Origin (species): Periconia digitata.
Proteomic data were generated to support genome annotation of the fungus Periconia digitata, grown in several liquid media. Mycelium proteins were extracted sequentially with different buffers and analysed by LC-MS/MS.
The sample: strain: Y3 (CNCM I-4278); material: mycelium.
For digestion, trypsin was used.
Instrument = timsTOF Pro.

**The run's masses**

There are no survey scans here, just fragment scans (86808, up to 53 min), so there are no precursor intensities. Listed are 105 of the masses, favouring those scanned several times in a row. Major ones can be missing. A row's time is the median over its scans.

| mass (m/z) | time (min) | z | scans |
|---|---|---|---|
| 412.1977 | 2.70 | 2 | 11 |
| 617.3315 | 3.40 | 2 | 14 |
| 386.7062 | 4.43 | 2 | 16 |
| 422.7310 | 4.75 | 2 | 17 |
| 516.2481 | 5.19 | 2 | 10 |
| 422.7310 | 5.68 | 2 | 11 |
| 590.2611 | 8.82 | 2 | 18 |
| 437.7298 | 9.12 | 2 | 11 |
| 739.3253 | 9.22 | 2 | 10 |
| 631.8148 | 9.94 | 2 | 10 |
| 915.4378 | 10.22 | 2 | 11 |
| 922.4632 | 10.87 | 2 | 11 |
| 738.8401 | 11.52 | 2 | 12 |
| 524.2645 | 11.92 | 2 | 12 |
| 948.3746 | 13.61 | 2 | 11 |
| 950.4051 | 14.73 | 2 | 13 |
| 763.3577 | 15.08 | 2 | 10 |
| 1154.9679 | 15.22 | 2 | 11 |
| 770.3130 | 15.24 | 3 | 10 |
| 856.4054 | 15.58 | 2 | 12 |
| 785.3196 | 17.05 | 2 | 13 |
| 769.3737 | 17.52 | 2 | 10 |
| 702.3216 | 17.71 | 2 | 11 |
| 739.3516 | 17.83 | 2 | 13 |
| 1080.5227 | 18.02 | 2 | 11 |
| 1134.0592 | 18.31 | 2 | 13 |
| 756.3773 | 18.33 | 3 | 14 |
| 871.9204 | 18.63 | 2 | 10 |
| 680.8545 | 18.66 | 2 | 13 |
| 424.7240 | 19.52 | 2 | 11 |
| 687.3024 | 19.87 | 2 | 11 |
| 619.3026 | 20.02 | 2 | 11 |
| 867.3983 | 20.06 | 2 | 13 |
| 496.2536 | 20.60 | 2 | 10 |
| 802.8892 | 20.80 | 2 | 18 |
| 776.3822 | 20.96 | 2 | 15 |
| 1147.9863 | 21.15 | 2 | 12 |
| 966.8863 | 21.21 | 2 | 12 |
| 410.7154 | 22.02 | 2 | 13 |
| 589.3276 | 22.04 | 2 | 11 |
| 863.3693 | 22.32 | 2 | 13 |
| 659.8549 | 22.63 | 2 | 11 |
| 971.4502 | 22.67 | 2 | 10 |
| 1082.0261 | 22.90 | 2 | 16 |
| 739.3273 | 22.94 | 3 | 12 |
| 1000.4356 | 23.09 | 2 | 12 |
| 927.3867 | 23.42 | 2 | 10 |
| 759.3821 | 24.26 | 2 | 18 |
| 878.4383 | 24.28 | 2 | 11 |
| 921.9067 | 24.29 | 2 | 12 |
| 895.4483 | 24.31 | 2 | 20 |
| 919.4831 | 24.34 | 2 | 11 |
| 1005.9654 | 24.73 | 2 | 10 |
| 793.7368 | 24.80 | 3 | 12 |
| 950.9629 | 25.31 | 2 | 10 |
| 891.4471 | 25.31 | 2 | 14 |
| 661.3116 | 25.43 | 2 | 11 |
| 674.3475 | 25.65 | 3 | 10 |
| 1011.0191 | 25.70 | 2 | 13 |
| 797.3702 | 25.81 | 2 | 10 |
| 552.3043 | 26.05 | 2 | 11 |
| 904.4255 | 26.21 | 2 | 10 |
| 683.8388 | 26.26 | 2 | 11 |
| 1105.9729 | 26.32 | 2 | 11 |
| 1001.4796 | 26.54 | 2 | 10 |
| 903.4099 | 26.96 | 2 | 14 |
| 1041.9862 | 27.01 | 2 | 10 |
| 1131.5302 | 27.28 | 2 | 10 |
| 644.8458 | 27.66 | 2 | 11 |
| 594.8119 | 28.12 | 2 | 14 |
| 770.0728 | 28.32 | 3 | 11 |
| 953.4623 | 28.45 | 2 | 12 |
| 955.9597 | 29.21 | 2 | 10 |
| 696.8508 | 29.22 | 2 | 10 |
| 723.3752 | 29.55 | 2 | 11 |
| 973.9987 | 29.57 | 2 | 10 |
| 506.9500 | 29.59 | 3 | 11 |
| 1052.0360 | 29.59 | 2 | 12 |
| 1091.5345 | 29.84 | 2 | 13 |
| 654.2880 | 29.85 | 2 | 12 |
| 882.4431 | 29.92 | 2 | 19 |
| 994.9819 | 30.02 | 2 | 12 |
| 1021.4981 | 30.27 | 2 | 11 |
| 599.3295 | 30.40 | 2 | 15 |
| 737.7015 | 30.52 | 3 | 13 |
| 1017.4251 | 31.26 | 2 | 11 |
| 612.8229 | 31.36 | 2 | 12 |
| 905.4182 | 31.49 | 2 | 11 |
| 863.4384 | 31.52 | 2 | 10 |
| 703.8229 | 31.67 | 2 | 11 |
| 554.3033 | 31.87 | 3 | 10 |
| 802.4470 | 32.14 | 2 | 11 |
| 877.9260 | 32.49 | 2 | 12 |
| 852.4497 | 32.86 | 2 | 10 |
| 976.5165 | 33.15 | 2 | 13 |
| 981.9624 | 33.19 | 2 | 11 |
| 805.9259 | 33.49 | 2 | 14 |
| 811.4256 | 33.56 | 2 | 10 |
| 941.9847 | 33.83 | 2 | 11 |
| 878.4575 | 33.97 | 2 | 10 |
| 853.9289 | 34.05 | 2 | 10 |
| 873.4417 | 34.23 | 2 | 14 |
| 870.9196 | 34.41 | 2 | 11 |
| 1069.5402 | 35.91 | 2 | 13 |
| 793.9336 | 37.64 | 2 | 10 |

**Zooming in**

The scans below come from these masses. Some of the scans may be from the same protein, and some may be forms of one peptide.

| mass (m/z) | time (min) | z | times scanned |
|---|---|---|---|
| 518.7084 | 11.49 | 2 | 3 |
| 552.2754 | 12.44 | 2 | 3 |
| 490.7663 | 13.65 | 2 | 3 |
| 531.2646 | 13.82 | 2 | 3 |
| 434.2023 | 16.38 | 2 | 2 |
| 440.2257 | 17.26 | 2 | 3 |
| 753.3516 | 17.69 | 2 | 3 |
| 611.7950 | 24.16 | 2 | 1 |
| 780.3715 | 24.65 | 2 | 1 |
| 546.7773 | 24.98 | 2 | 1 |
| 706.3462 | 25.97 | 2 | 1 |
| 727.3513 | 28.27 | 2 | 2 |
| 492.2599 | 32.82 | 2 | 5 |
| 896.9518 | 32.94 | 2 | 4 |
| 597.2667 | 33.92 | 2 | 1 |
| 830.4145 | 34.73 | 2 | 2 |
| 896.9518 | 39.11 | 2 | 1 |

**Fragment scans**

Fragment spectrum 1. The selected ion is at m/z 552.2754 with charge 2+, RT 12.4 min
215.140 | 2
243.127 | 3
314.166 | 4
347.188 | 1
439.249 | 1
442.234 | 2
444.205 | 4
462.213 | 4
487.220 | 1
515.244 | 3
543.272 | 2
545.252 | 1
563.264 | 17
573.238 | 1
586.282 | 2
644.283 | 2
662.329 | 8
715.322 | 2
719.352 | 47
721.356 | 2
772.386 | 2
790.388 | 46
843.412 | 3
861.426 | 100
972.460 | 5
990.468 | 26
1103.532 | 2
Fragment ions: 215.14 (a(2)), 314.17 (b(3)), 347.19 (y(3)), 444.21 (y(4)-H2O), 462.21 (y(4)), 487.22 (y(10)-NH3^2+), 543.27 (precursor-H2O^2+), 545.25 (y(5)-H2O), 563.26 (y(5)), 662.33 (y(6)), 719.35 (y(7)), 772.39 (y(8)-H2O), 790.39 (y(8)), 843.41 (y(9)-H2O), 861.43 (y(9)), 972.46 (y(10)-H2O), 990.47 (y(10))
Top candidate: LEAAGVTDAEK
Est. probability: 0.99
Protein: J domain-containing protein (PDIGIT_LOCUS9133, A0A9W4UKR7)

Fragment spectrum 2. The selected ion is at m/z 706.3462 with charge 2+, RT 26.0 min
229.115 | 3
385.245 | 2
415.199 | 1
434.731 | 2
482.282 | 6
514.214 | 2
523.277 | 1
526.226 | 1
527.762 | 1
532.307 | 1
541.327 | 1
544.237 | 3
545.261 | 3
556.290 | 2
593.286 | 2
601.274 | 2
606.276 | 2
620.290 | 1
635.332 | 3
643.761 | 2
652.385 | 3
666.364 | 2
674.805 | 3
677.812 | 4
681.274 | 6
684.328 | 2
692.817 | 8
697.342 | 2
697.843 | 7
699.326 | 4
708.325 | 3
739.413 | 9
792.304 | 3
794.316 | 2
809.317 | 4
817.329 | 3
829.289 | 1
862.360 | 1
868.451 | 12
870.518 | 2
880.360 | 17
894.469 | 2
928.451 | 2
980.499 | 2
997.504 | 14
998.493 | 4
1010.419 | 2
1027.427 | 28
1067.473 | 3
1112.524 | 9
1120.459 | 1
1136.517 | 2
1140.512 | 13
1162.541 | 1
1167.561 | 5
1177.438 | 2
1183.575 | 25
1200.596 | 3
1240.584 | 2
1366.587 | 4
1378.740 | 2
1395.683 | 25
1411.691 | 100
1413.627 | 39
Fragment ions: 229.12 (b(2)), 415.20 (b(3)), 434.73 (y(8)^2+), 482.28 (y(4)), 526.23 (b(4)-H2O), 544.24 (b(4)), 652.39 (y(6)), 697.34 (precursor-H2O^2+), 697.84 (precursor-NH3^2+), 739.41 (y(7)), 817.33 (b(7)), 868.45 (y(8)), 997.50 (y(9)), 1067.47 (b(9)), 1162.54 (b(10)-H2O), 1183.58 (y(10)), 1411.69 (precursor)
Top candidate: EVWEESGIHLGR
Est. probability: 0.99
Protein: NAD(+) diphosphatase (PDIGIT_LOCUS2566, A0A9W4U452)

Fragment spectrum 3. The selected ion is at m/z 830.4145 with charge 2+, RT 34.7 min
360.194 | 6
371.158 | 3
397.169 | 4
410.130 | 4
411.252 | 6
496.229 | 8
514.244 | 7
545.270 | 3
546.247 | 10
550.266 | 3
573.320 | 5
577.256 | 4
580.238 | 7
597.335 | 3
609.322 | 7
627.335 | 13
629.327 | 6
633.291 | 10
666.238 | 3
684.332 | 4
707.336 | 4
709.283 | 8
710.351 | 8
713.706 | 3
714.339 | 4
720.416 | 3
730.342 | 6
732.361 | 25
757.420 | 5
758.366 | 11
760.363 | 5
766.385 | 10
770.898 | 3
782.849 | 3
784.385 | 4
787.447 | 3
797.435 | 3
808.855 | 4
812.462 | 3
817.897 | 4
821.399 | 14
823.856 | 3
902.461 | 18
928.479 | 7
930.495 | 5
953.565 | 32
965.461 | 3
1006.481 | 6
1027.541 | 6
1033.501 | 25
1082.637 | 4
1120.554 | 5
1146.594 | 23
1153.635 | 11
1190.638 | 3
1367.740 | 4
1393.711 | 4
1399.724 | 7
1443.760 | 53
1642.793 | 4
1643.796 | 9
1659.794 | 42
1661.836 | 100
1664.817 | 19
Fragment ions: 360.19 (y(3)), 397.17 (b(4)-H2O), 496.23 (b(5)-H2O), 514.24 (b(5)), 609.32 (b(6)-H2O), 627.34 (b(6)), 633.29 (y(6)), 714.34 (y(7)-H2O), 732.36 (y(7)), 758.37 (b(7)), 770.90 (y(15)-H2O^2+), 821.40 (precursor-H2O^2+), 902.46 (y(9)), 928.48 (b(9)), 1027.54 (b(10)), 1033.50 (y(10)), 1146.59 (y(11)), 1443.76 (y(14))
Top candidate: TDPTVIMAVVSADGQR
Est. probability: 0.90
Protein: NAD(+) diphosphatase (PDIGIT_LOCUS2566, A0A9W4U452)

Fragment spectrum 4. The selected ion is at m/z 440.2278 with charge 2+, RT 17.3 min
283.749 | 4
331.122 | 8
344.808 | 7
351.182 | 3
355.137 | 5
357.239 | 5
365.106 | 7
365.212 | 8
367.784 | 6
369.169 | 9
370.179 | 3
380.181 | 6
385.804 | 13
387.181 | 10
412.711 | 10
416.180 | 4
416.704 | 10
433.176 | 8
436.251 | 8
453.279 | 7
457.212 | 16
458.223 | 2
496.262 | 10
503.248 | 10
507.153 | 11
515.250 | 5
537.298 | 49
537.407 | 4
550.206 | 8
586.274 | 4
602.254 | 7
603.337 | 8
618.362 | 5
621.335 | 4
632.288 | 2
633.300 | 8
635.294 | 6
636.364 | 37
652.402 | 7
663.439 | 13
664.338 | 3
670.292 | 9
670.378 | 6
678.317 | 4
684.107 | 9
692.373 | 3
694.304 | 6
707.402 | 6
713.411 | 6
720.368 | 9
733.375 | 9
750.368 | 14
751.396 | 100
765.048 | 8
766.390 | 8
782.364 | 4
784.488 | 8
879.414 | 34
Fragment ions: 365.21 (y(3)), 387.18 (internal ADVT), 436.25 (y(4)), 515.25 (b(6)), 537.30 (y(5)), 586.27 (b(7)), 618.36 (y(6)-H2O), 636.36 (y(6)), 733.38 (y(7)-H2O), 751.40 (y(7))
Top candidate: GADVTAAFK
Est. probability: 0.99
Protein: J domain-containing protein (PDIGIT_LOCUS9133, A0A9W4UKR7)

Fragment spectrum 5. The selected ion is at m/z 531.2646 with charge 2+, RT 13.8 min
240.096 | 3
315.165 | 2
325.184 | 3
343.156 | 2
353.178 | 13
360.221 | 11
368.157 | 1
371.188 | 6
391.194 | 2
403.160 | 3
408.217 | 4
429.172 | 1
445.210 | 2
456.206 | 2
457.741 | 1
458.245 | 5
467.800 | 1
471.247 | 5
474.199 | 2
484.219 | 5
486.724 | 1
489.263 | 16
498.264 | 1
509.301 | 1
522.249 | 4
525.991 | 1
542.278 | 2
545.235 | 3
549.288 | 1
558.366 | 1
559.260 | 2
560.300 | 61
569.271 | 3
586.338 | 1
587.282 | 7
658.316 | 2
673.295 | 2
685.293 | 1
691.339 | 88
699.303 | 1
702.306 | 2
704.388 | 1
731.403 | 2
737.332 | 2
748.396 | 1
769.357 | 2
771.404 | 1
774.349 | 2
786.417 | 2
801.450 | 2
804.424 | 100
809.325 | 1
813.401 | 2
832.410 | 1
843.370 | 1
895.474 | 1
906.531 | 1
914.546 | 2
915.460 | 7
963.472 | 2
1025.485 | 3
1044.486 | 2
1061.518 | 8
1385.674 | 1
Fragment ions: 240.10 (b(2)-H2O), 343.16 (internal AEAA), 353.18 (b(3)-H2O), 360.22 (y(4)), 371.19 (b(3)), 403.16 (internal MAEA), 445.21 (internal LMAE), 457.74 (y(9)-H2O^2+), 484.22 (b(4)-H2O), 489.26 (y(5)), 560.30 (y(6)), 691.34 (y(7)), 702.31 (b(6)), 786.42 (y(8)-H2O), 804.42 (y(8)), 915.46 (y(9)-NH3), 1061.52 (precursor)
Top candidate: EQLMAEAAAK
Est. probability: 0.99
Protein: J domain-containing protein (PDIGIT_LOCUS9133, A0A9W4UKR7)

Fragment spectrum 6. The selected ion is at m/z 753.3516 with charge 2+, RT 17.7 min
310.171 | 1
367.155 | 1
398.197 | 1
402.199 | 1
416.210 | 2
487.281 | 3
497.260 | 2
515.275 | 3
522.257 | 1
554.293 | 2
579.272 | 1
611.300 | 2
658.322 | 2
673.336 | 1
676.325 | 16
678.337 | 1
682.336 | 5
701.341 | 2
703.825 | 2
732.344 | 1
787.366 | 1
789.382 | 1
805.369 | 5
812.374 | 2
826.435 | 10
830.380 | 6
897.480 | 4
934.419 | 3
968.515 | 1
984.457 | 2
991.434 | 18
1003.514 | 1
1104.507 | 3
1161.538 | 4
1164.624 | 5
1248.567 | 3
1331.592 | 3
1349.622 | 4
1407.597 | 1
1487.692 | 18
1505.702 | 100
Fragment ions: 310.17 (y(2)), 402.20 (b(5)), 487.28 (a(6)), 497.26 (b(6)-H2O), 515.28 (b(6)), 522.26 (y(4)), 554.29 (b(7)-H2O), 579.27 (y(5)), 658.32 (y(6)-H2O), 676.33 (y(6)), 701.34 (b(8)), 703.83 (y(14)^2+), 787.37 (y(7)-H2O), 805.37 (y(7)), 812.37 (b(9)-H2O), 830.38 (b(9)), 934.42 (y(8)), 984.46 (b(11)), 991.43 (y(9)), 1104.51 (y(10)), 1161.54 (y(11)), 1248.57 (y(12)), 1331.59 (y(13)-H2O), 1349.62 (y(13)), 1505.70 (precursor)
Top candidate: VGTSGLGEEPGPDYK
Est. probability: 0.99
Protein: NAD(+) diphosphatase (PDIGIT_LOCUS2566, A0A9W4U452)

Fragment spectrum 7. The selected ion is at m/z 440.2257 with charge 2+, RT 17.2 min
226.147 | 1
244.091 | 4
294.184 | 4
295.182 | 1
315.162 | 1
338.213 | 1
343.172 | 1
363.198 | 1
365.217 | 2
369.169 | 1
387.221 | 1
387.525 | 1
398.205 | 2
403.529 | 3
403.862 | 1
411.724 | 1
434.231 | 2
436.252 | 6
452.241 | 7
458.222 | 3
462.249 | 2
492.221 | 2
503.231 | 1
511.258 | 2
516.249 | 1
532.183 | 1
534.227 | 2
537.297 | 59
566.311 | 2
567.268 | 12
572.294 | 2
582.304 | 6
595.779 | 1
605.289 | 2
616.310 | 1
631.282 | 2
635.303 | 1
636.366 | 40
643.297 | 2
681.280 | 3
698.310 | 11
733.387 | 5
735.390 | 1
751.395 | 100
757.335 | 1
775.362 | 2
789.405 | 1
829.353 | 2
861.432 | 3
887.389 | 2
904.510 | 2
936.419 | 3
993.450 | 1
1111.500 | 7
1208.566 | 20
The same precursor as scan 4 and at about the same time. The peaks in common include scan 4's y(3), y(4), y(5), y(6) and y(7).
Fragment ions: 244.09 (b(3)), 294.18 (y(2)), 365.22 (y(3)), 411.72 (y(8)^2+), 436.25 (y(4)), 537.30 (y(5)), 636.37 (y(6)), 733.39 (y(7)-H2O), 751.40 (y(7))
Top candidate: GADVTAAFK
Est. probability: 0.99
Protein: J domain-containing protein (PDIGIT_LOCUS9133, A0A9W4UKR7)

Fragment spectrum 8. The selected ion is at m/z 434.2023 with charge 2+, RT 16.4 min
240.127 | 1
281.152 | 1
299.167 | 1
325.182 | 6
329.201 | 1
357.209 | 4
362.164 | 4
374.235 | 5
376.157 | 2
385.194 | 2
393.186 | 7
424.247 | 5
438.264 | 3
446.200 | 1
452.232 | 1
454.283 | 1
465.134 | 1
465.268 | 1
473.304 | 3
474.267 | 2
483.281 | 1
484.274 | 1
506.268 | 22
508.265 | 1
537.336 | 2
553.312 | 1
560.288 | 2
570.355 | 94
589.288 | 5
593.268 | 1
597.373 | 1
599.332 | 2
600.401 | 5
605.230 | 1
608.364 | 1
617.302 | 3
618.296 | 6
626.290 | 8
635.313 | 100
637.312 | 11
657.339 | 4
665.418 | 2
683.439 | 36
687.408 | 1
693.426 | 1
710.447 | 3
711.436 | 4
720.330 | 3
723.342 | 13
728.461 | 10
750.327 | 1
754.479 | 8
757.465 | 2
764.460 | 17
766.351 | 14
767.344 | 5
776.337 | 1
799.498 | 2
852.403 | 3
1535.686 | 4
Fragment ions: 393.19 (y(3)), 506.27 (y(4)), 617.30 (y(5)-H2O), 618.30 (y(5)-NH3), 635.31 (y(5)), 766.35 (y(6))
Top candidate: TMEISMR
Est. probability: 0.75
Protein: J domain-containing protein (PDIGIT_LOCUS9133, A0A9W4UKR7), if the peptide is right

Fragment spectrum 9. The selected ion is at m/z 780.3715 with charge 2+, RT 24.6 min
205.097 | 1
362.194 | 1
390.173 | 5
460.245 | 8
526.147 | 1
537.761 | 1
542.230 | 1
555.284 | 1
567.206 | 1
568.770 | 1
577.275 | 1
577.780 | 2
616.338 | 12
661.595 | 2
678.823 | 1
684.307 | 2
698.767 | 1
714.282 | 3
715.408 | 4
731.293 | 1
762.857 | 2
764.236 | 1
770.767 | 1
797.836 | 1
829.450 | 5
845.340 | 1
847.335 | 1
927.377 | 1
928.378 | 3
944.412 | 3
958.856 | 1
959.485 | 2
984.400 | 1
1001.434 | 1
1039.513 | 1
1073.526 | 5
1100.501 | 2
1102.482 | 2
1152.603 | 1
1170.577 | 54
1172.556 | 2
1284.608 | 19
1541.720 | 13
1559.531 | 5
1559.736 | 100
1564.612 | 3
Fragment ions: 205.10 (b(2)), 390.17 (b(4)), 460.25 (y(4)), 577.28 (y(11)-NH3^2+), 616.34 (y(6)), 714.28 (b(7)-NH3), 715.41 (y(7)), 731.29 (b(7)), 829.45 (y(8)), 845.34 (b(8)), 927.38 (b(9)-NH3), 944.41 (b(9)), 984.40 (b(10)-NH3), 1001.43 (b(10)), 1073.53 (y(10)), 1100.50 (b(11)), 1170.58 (y(11)), 1284.61 (y(12)), 1559.74 (precursor)
Top candidate: GFANPDENVGVEVGR
Est. probability: 0.99
Protein: SPRY domain-containing protein (PDIGIT_LOCUS5320, A0A9W4XHX7)

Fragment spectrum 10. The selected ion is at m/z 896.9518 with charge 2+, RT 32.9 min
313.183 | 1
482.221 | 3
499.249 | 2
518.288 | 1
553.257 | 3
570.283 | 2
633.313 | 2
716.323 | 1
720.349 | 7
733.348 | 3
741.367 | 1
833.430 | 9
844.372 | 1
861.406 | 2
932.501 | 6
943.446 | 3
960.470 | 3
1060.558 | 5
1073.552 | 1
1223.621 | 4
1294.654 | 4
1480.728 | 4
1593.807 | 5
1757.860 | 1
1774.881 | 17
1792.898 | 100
Fragment ions: 313.18 (b(3)), 482.22 (b(5)-NH3), 499.25 (b(5)), 518.29 (y(4)), 553.26 (b(6)-NH3), 570.28 (b(6)), 633.31 (y(5)), 716.32 (b(7)-NH3), 720.35 (y(6)), 733.35 (b(7)), 833.43 (y(7)), 844.37 (b(8)-NH3), 861.41 (b(8)), 932.50 (y(8)), 943.45 (b(9)-NH3), 960.47 (b(9)), 1060.56 (y(9)), 1073.55 (b(10)), 1223.62 (y(10)), 1294.65 (y(11)), 1480.73 (y(13)), 1593.81 (y(14)), 1792.90 (precursor)
Top candidate: QAIGEAYQVLSDETLR
Est. probability: 0.99
Protein: J domain-containing protein (PDIGIT_LOCUS9133, A0A9W4UKR7)

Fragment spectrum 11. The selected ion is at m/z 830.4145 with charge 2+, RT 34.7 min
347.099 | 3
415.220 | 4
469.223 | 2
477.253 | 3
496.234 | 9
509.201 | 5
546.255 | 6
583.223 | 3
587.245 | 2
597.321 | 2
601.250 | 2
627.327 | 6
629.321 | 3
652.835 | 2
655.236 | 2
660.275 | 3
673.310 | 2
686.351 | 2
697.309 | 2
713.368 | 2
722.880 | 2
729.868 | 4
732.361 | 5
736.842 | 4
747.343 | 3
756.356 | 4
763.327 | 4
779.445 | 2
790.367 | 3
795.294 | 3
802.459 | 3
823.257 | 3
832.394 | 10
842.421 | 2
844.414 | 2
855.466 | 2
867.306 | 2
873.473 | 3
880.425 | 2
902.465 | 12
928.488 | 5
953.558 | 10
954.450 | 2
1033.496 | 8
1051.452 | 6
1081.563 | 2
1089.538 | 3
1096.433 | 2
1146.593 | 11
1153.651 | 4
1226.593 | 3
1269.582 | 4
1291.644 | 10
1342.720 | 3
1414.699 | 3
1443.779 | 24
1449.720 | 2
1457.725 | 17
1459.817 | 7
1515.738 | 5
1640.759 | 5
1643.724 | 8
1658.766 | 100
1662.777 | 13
The same precursor as scan 3 and at about the same time. Recurring here: that scan's b(6), b(9), y(7), y(9), y(10), y(11) and y(14).
Fragment ions: 496.23 (b(5)-H2O), 546.26 (y(5)), 627.33 (b(6)), 713.37 (y(14)-H2O^2+), 732.36 (y(7)), 902.47 (y(9)), 928.49 (b(9)), 1033.50 (y(10)), 1146.59 (y(11)), 1443.78 (y(14))
Top candidate: TDPTVIMAVVSADGQR
Est. probability: 0.90
Protein: NAD(+) diphosphatase (PDIGIT_LOCUS2566, A0A9W4U452)

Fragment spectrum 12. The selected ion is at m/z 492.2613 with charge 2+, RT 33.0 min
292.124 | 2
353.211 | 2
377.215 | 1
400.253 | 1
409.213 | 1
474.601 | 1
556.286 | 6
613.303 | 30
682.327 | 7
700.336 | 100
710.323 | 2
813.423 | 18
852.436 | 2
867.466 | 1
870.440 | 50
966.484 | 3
Fragment ions: 353.21 (b(4)-H2O), 409.21 (y(3)), 556.29 (y(4)), 613.30 (y(5)), 682.33 (y(6)-H2O), 700.34 (y(6)), 813.42 (y(7)), 852.44 (y(8)-H2O), 870.44 (y(8))
Top candidate: LGISGFFSR
Est. probability: 0.99
Protein: J domain-containing protein (PDIGIT_LOCUS9133, A0A9W4UKR7)

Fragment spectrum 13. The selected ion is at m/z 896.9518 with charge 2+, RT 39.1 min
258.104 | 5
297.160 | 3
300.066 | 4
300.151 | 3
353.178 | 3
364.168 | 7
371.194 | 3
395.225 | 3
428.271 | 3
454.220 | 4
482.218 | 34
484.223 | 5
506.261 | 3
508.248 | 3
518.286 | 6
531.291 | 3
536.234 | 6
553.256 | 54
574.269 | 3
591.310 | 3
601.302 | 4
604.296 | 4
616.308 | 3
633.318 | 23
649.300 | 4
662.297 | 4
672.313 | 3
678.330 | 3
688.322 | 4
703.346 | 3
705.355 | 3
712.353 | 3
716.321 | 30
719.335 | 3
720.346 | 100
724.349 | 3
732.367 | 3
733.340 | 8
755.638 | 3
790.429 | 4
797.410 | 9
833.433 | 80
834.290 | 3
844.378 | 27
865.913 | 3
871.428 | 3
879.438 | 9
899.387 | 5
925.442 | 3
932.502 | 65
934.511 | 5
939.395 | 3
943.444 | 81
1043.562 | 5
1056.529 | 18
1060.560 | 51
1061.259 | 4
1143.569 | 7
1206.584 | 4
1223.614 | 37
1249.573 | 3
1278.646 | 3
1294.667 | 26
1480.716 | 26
The same precursor as scan 10, but 6 min later. Shared peaks include scan 10's y(5), y(6), y(7), y(8), y(9), y(10), y(11) and y(13).
Fragment ions: 353.18 (b(4)-NH3), 371.19 (internal AIGE), 482.22 (b(5)-NH3), 518.29 (y(4)), 553.26 (b(6)-NH3), 633.32 (y(5)), 703.35 (y(12)-H2O^2+), 705.36 (a(7)), 712.35 (y(12)^2+), 716.32 (b(7)-NH3), 720.35 (y(6)), 732.37 (y(13)-NH3^2+), 733.34 (b(7)), 797.41 (y(14)^2+), 833.43 (y(7)), 844.38 (b(8)-NH3), 932.50 (y(8)), 943.44 (b(9)-NH3), 1056.53 (b(10)-NH3), 1060.56 (y(9)), 1143.57 (b(11)-NH3), 1206.58 (y(10)-NH3), 1223.61 (y(10)), 1294.67 (y(11)), 1480.72 (y(13))
Top candidate: QAIGEAYQVLSDETLR
Est. probability: 0.99
Protein: J domain-containing protein (PDIGIT_LOCUS9133, A0A9W4UKR7)

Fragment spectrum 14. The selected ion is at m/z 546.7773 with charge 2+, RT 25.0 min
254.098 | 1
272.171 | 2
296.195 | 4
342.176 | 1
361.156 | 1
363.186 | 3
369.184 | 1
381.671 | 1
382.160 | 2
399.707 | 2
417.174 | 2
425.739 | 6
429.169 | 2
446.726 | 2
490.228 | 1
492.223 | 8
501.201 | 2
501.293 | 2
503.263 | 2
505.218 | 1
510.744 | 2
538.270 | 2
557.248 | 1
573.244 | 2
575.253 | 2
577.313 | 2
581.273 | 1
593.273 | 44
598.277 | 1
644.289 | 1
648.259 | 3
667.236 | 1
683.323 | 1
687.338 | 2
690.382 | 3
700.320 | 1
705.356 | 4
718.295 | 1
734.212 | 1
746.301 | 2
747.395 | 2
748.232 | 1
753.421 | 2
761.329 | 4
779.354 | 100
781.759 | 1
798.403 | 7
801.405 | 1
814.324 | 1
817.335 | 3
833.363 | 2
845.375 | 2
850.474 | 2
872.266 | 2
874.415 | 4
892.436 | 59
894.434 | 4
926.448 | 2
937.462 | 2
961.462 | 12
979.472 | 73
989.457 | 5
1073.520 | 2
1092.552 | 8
Fragment ions: 296.20 (b(3)-H2O), 363.19 (y(3)), 381.67 (y(6)-NH3^2+), 417.17 (internal WTE), 446.73 (y(7)^2+), 492.22 (y(4)), 538.27 (precursor-NH3^2+), 593.27 (y(5)), 779.35 (y(6)), 874.42 (y(7)-H2O), 892.44 (y(7)), 961.46 (y(8)-H2O), 979.47 (y(8)), 1092.55 (precursor)
Top candidate: ISIWTETDK
Est. probability: 0.99
Protein: J domain-containing protein (PDIGIT_LOCUS9133, A0A9W4UKR7)

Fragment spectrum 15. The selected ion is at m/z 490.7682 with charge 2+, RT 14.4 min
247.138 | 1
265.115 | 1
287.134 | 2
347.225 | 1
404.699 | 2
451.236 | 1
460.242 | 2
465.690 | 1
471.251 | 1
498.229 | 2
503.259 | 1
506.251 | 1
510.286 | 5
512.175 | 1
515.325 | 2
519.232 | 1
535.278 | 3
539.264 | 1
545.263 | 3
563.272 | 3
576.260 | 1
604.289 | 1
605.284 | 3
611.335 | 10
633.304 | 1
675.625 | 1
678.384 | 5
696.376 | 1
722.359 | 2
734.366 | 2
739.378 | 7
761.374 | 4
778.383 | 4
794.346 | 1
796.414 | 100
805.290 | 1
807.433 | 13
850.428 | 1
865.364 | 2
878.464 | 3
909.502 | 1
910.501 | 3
Fragment ions: 247.14 (y(4)-NH3^2+), 265.12 (internal TY), 287.13 (internal GQT), 347.23 (y(3)), 471.25 (b(5)), 510.29 (y(4)), 611.34 (y(5)), 722.36 (y(6)-NH3), 796.41 (y(7)), 909.50 (y(8))
Top candidate: AIGQTYLSK
Est. probability: 0.99
Protein: J domain-containing protein (PDIGIT_LOCUS9133, A0A9W4UKR7)

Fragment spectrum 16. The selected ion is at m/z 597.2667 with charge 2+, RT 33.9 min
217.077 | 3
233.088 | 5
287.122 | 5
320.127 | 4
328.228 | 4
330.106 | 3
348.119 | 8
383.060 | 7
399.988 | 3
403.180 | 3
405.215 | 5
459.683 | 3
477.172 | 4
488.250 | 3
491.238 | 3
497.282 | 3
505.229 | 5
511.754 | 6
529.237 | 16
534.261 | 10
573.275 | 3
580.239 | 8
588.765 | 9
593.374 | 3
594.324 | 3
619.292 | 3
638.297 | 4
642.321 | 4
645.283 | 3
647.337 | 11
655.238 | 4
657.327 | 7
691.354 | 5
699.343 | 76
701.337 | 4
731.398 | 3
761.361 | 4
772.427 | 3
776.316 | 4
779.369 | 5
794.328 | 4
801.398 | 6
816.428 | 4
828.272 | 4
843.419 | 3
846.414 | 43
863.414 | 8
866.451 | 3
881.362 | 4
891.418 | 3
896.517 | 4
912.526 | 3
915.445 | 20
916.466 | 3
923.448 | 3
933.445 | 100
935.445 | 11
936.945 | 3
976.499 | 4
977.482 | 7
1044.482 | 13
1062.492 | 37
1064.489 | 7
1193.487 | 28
Fragment ions: 287.12 (y(2)), 320.13 (a(3)), 330.11 (b(3)-H2O), 348.12 (b(3)), 477.17 (b(4)-H2O), 529.24 (y(4)), 588.77 (precursor-NH3^2+), 642.32 (y(5)), 699.34 (y(6)), 776.32 (b(7)-H2O), 794.33 (b(7)), 846.41 (y(7)), 915.45 (y(8)-H2O), 933.45 (y(8)), 1044.48 (y(9)-H2O), 1062.49 (y(9))
Top candidate: MESFGLEIMH
Est. probability: 0.99
Protein: J domain-containing protein (PDIGIT_LOCUS9133, A0A9W4UKR7)

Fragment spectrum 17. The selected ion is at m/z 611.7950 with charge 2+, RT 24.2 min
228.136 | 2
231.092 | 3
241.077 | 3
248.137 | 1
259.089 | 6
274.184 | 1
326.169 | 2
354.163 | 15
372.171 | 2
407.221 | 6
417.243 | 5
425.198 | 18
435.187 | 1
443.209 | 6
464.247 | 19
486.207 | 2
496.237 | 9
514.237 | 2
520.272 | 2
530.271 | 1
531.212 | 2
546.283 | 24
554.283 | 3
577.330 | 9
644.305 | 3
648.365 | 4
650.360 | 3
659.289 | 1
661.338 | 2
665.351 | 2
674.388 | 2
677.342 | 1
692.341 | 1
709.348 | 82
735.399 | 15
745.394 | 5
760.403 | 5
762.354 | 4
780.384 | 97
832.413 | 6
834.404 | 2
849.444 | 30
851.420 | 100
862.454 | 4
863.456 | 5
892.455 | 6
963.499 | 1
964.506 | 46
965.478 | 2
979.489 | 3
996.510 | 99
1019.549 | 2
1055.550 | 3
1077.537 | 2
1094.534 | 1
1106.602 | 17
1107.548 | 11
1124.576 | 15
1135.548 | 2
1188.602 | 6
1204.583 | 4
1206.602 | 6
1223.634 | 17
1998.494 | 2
Fragment ions: 231.09 (a(2)), 241.08 (b(2)-H2O), 259.09 (b(2)), 354.16 (b(3)-H2O), 372.17 (b(3)), 417.24 (y(3)), 425.20 (b(4)-H2O), 435.19 (internal AAYE), 443.21 (b(4)), 496.24 (b(5)-H2O), 546.28 (y(4)), 659.29 (b(6)-H2O), 709.35 (y(5)), 780.38 (y(6)), 834.40 (y(7)-NH3), 851.42 (y(7)), 964.51 (y(8))
Top candidate: EELAAYELER
Est. probability: 0.99
Protein: J domain-containing protein (PDIGIT_LOCUS9133, A0A9W4UKR7)
Probable co-eluting peptide: VQFNSALGPYK, 2+, precursor 612.32. Ions: 464.25 (y(4)), 577.33 (y(5)), 648.37 (y(6)), 735.40 (y(7)), 849.44 (y(8)), 996.51 (y(9))

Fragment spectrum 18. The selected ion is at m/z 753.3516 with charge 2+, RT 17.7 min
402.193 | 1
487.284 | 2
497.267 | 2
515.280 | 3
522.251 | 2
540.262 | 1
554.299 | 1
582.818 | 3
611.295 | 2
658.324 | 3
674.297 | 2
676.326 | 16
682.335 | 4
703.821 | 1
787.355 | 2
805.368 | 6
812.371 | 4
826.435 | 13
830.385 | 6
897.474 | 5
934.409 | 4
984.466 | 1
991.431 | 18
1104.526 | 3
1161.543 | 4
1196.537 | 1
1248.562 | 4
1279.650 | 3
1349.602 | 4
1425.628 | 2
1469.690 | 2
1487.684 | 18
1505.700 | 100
The same precursor as scan 6 and at about the same time. Shared peaks include scan 6's y(6), y(7), y(8), y(9), y(11), y(12), y(13) and y(14)^2+.
Fragment ions: 402.19 (b(5)), 487.28 (a(6)), 497.27 (b(6)-H2O), 515.28 (b(6)), 522.25 (y(4)), 676.33 (y(6)), 703.82 (y(14)^2+), 787.36 (y(7)-H2O), 805.37 (y(7)), 812.37 (b(9)-H2O), 830.39 (b(9)), 934.41 (y(8)), 984.47 (b(11)), 991.43 (y(9)), 1161.54 (y(11)), 1196.54 (b(13)), 1248.56 (y(12)), 1349.60 (y(13)), 1505.70 (precursor)
Top candidate: VGTSGLGEEPGPDYK
Est. probability: 0.99
Protein: NAD(+) diphosphatase (PDIGIT_LOCUS2566, A0A9W4U452)

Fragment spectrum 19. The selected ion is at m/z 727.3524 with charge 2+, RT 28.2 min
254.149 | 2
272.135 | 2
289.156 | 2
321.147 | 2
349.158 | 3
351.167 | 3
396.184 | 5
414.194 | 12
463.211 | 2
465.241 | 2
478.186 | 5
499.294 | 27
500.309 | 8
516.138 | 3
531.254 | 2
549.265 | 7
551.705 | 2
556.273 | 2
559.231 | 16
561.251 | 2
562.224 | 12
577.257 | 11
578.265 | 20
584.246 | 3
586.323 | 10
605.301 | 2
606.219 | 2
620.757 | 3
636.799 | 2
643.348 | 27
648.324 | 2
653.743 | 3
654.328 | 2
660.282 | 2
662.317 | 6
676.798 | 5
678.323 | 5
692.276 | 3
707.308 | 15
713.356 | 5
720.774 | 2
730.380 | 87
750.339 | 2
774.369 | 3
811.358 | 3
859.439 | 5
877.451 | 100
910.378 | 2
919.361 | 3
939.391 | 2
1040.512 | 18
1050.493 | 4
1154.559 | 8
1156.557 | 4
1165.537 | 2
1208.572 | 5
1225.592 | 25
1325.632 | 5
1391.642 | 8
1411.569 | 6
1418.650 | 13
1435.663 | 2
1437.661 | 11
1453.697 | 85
Fragment ions: 272.14 (y(2)-NH3), 289.16 (y(2)), 396.18 (b(4)-H2O), 414.19 (b(4)), 499.29 (y(4)), 549.27 (a(5)), 577.26 (b(5)), 586.32 (y(5)), 643.35 (y(6)), 654.33 (y(12)-NH3^2+), 707.31 (b(6)-NH3), 713.36 (y(7)-NH3), 730.38 (y(7)), 811.36 (b(7)), 859.44 (y(8)-H2O), 877.45 (y(8)), 1040.51 (y(9)), 1154.56 (y(10)), 1165.54 (b(11)), 1208.57 (y(11)-NH3), 1225.59 (y(11)), 1453.70 (precursor)
Top candidate: EVANYFSGSPLNR
Est. probability: 0.99
Protein: NAD(+) diphosphatase (PDIGIT_LOCUS2566, A0A9W4U452)

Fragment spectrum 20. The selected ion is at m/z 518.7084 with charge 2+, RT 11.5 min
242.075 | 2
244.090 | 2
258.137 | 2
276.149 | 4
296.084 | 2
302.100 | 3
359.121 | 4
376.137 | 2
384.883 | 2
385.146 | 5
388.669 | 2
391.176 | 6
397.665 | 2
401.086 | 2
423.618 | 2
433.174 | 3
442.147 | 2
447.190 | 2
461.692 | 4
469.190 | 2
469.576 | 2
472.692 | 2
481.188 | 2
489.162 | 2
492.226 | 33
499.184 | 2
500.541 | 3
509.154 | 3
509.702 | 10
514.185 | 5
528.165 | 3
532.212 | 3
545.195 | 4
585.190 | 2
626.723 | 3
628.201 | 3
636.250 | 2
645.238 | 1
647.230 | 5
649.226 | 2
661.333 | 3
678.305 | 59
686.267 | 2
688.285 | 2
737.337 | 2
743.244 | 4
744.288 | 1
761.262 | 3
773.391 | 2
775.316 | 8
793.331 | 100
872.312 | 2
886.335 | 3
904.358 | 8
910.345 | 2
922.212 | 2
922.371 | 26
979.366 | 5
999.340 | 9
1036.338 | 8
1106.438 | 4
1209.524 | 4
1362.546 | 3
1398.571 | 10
Fragment ions: 244.09 (b(3)), 276.15 (y(2)), 359.12 (b(4)), 391.18 (y(3)), 461.69 (y(7)^2+), 481.19 (y(8)-H2O^2+), 492.23 (y(4)), 509.70 (precursor-H2O^2+), 545.20 (b(5)), 678.31 (y(5)), 761.26 (b(7)), 775.32 (y(6)-H2O), 793.33 (y(6)), 872.31 (b(8)-H2O), 904.36 (y(7)-H2O), 922.37 (y(7))
Top candidate: GGEDWTDEK
Est. probability: 0.99
Protein: J domain-containing protein (PDIGIT_LOCUS9133, A0A9W4UKR7)

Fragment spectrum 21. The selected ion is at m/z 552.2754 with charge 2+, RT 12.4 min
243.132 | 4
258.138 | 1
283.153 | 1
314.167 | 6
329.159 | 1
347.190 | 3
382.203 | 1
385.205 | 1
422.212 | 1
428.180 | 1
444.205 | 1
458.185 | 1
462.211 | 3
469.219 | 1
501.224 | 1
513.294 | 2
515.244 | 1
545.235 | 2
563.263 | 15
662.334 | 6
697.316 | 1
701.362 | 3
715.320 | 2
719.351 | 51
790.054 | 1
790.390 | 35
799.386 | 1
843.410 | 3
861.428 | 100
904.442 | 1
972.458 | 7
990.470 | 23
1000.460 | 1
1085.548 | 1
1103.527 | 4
Same precursor as scan 1 and at about the same time. Shared peaks include that scan's y(3), y(4), y(5), y(6), y(7), y(8), y(9) and y(10).
Fragment ions: 243.13 (b(2)), 314.17 (b(3)), 347.19 (y(3)), 385.21 (b(4)), 422.21 (y(9)-H2O^2+), 444.21 (y(4)-H2O), 462.21 (y(4)), 563.26 (y(5)), 662.33 (y(6)), 719.35 (y(7)), 790.39 (y(8)), 843.41 (y(9)-H2O), 861.43 (y(9)), 972.46 (y(10)-H2O), 990.47 (y(10))
Top candidate: LEAAGVTDAEK
Est. probability: 0.99
Protein: J domain-containing protein (PDIGIT_LOCUS9133, A0A9W4UKR7)

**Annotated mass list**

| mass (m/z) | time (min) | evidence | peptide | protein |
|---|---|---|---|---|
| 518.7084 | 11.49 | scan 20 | GGEDWTDEK | J domain-containing protein (A0A9W4UKR7) |
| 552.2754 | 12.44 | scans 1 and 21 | LEAAGVTDAEK | J domain-containing protein (A0A9W4UKR7) |
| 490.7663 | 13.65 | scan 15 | AIGQTYLSK | J domain-containing protein (A0A9W4UKR7) |
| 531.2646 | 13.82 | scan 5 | EQLMAEAAAK | J domain-containing protein (A0A9W4UKR7) |
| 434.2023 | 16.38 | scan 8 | TMEISMR (uncertain) | J domain-containing protein (A0A9W4UKR7), if the peptide is right |
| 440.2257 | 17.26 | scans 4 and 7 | GADVTAAFK | J domain-containing protein (A0A9W4UKR7) |
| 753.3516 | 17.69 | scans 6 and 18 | VGTSGLGEEPGPDYK | NAD(+) diphosphatase (A0A9W4U452) |
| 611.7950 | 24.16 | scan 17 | EELAAYELER | J domain-containing protein (A0A9W4UKR7) |
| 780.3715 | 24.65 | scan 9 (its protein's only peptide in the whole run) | GFANPDENVGVEVGR | SPRY domain-containing protein (A0A9W4XHX7) (rests on one peptide) |
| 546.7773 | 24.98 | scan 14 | ISIWTETDK | J domain-containing protein (A0A9W4UKR7) |
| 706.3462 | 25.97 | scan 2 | EVWEESGIHLGR | NAD(+) diphosphatase (A0A9W4U452) |
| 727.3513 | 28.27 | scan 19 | EVANYFSGSPLNR | NAD(+) diphosphatase (A0A9W4U452) |
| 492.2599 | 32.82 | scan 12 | LGISGFFSR | J domain-containing protein (A0A9W4UKR7) |
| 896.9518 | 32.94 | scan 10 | QAIGEAYQVLSDETLR | J domain-containing protein (A0A9W4UKR7) |
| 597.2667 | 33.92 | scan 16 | MESFGLEIMH | J domain-containing protein (A0A9W4UKR7) |
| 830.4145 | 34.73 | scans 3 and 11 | TDPTVIMAVVSADGQR | NAD(+) diphosphatase (A0A9W4U452) |
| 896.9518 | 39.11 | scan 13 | QAIGEAYQVLSDETLR | J domain-containing protein (A0A9W4UKR7) |

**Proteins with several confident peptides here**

- Scans 1, 4, 5, 7, 10, 12, 13, 14, 15, 16, 17, 20 and 21: 10 peptides of J domain-containing protein (PDIGIT_LOCUS9133, A0A9W4UKR7). These scans cover residues 49-64, 236-246, 263-272, 291-308, 320-338, 349-357, 392-400 and 477-486 of its 506 residues. Scan 8 may belong here too.
- Scans 2, 3, 6, 11, 18 and 19: 4 peptides of NAD(+) diphosphatase (PDIGIT_LOCUS2566, A0A9W4U452). These scans cover residues 27-39, 250-265, 299-310 and 365-379 of its 410 residues.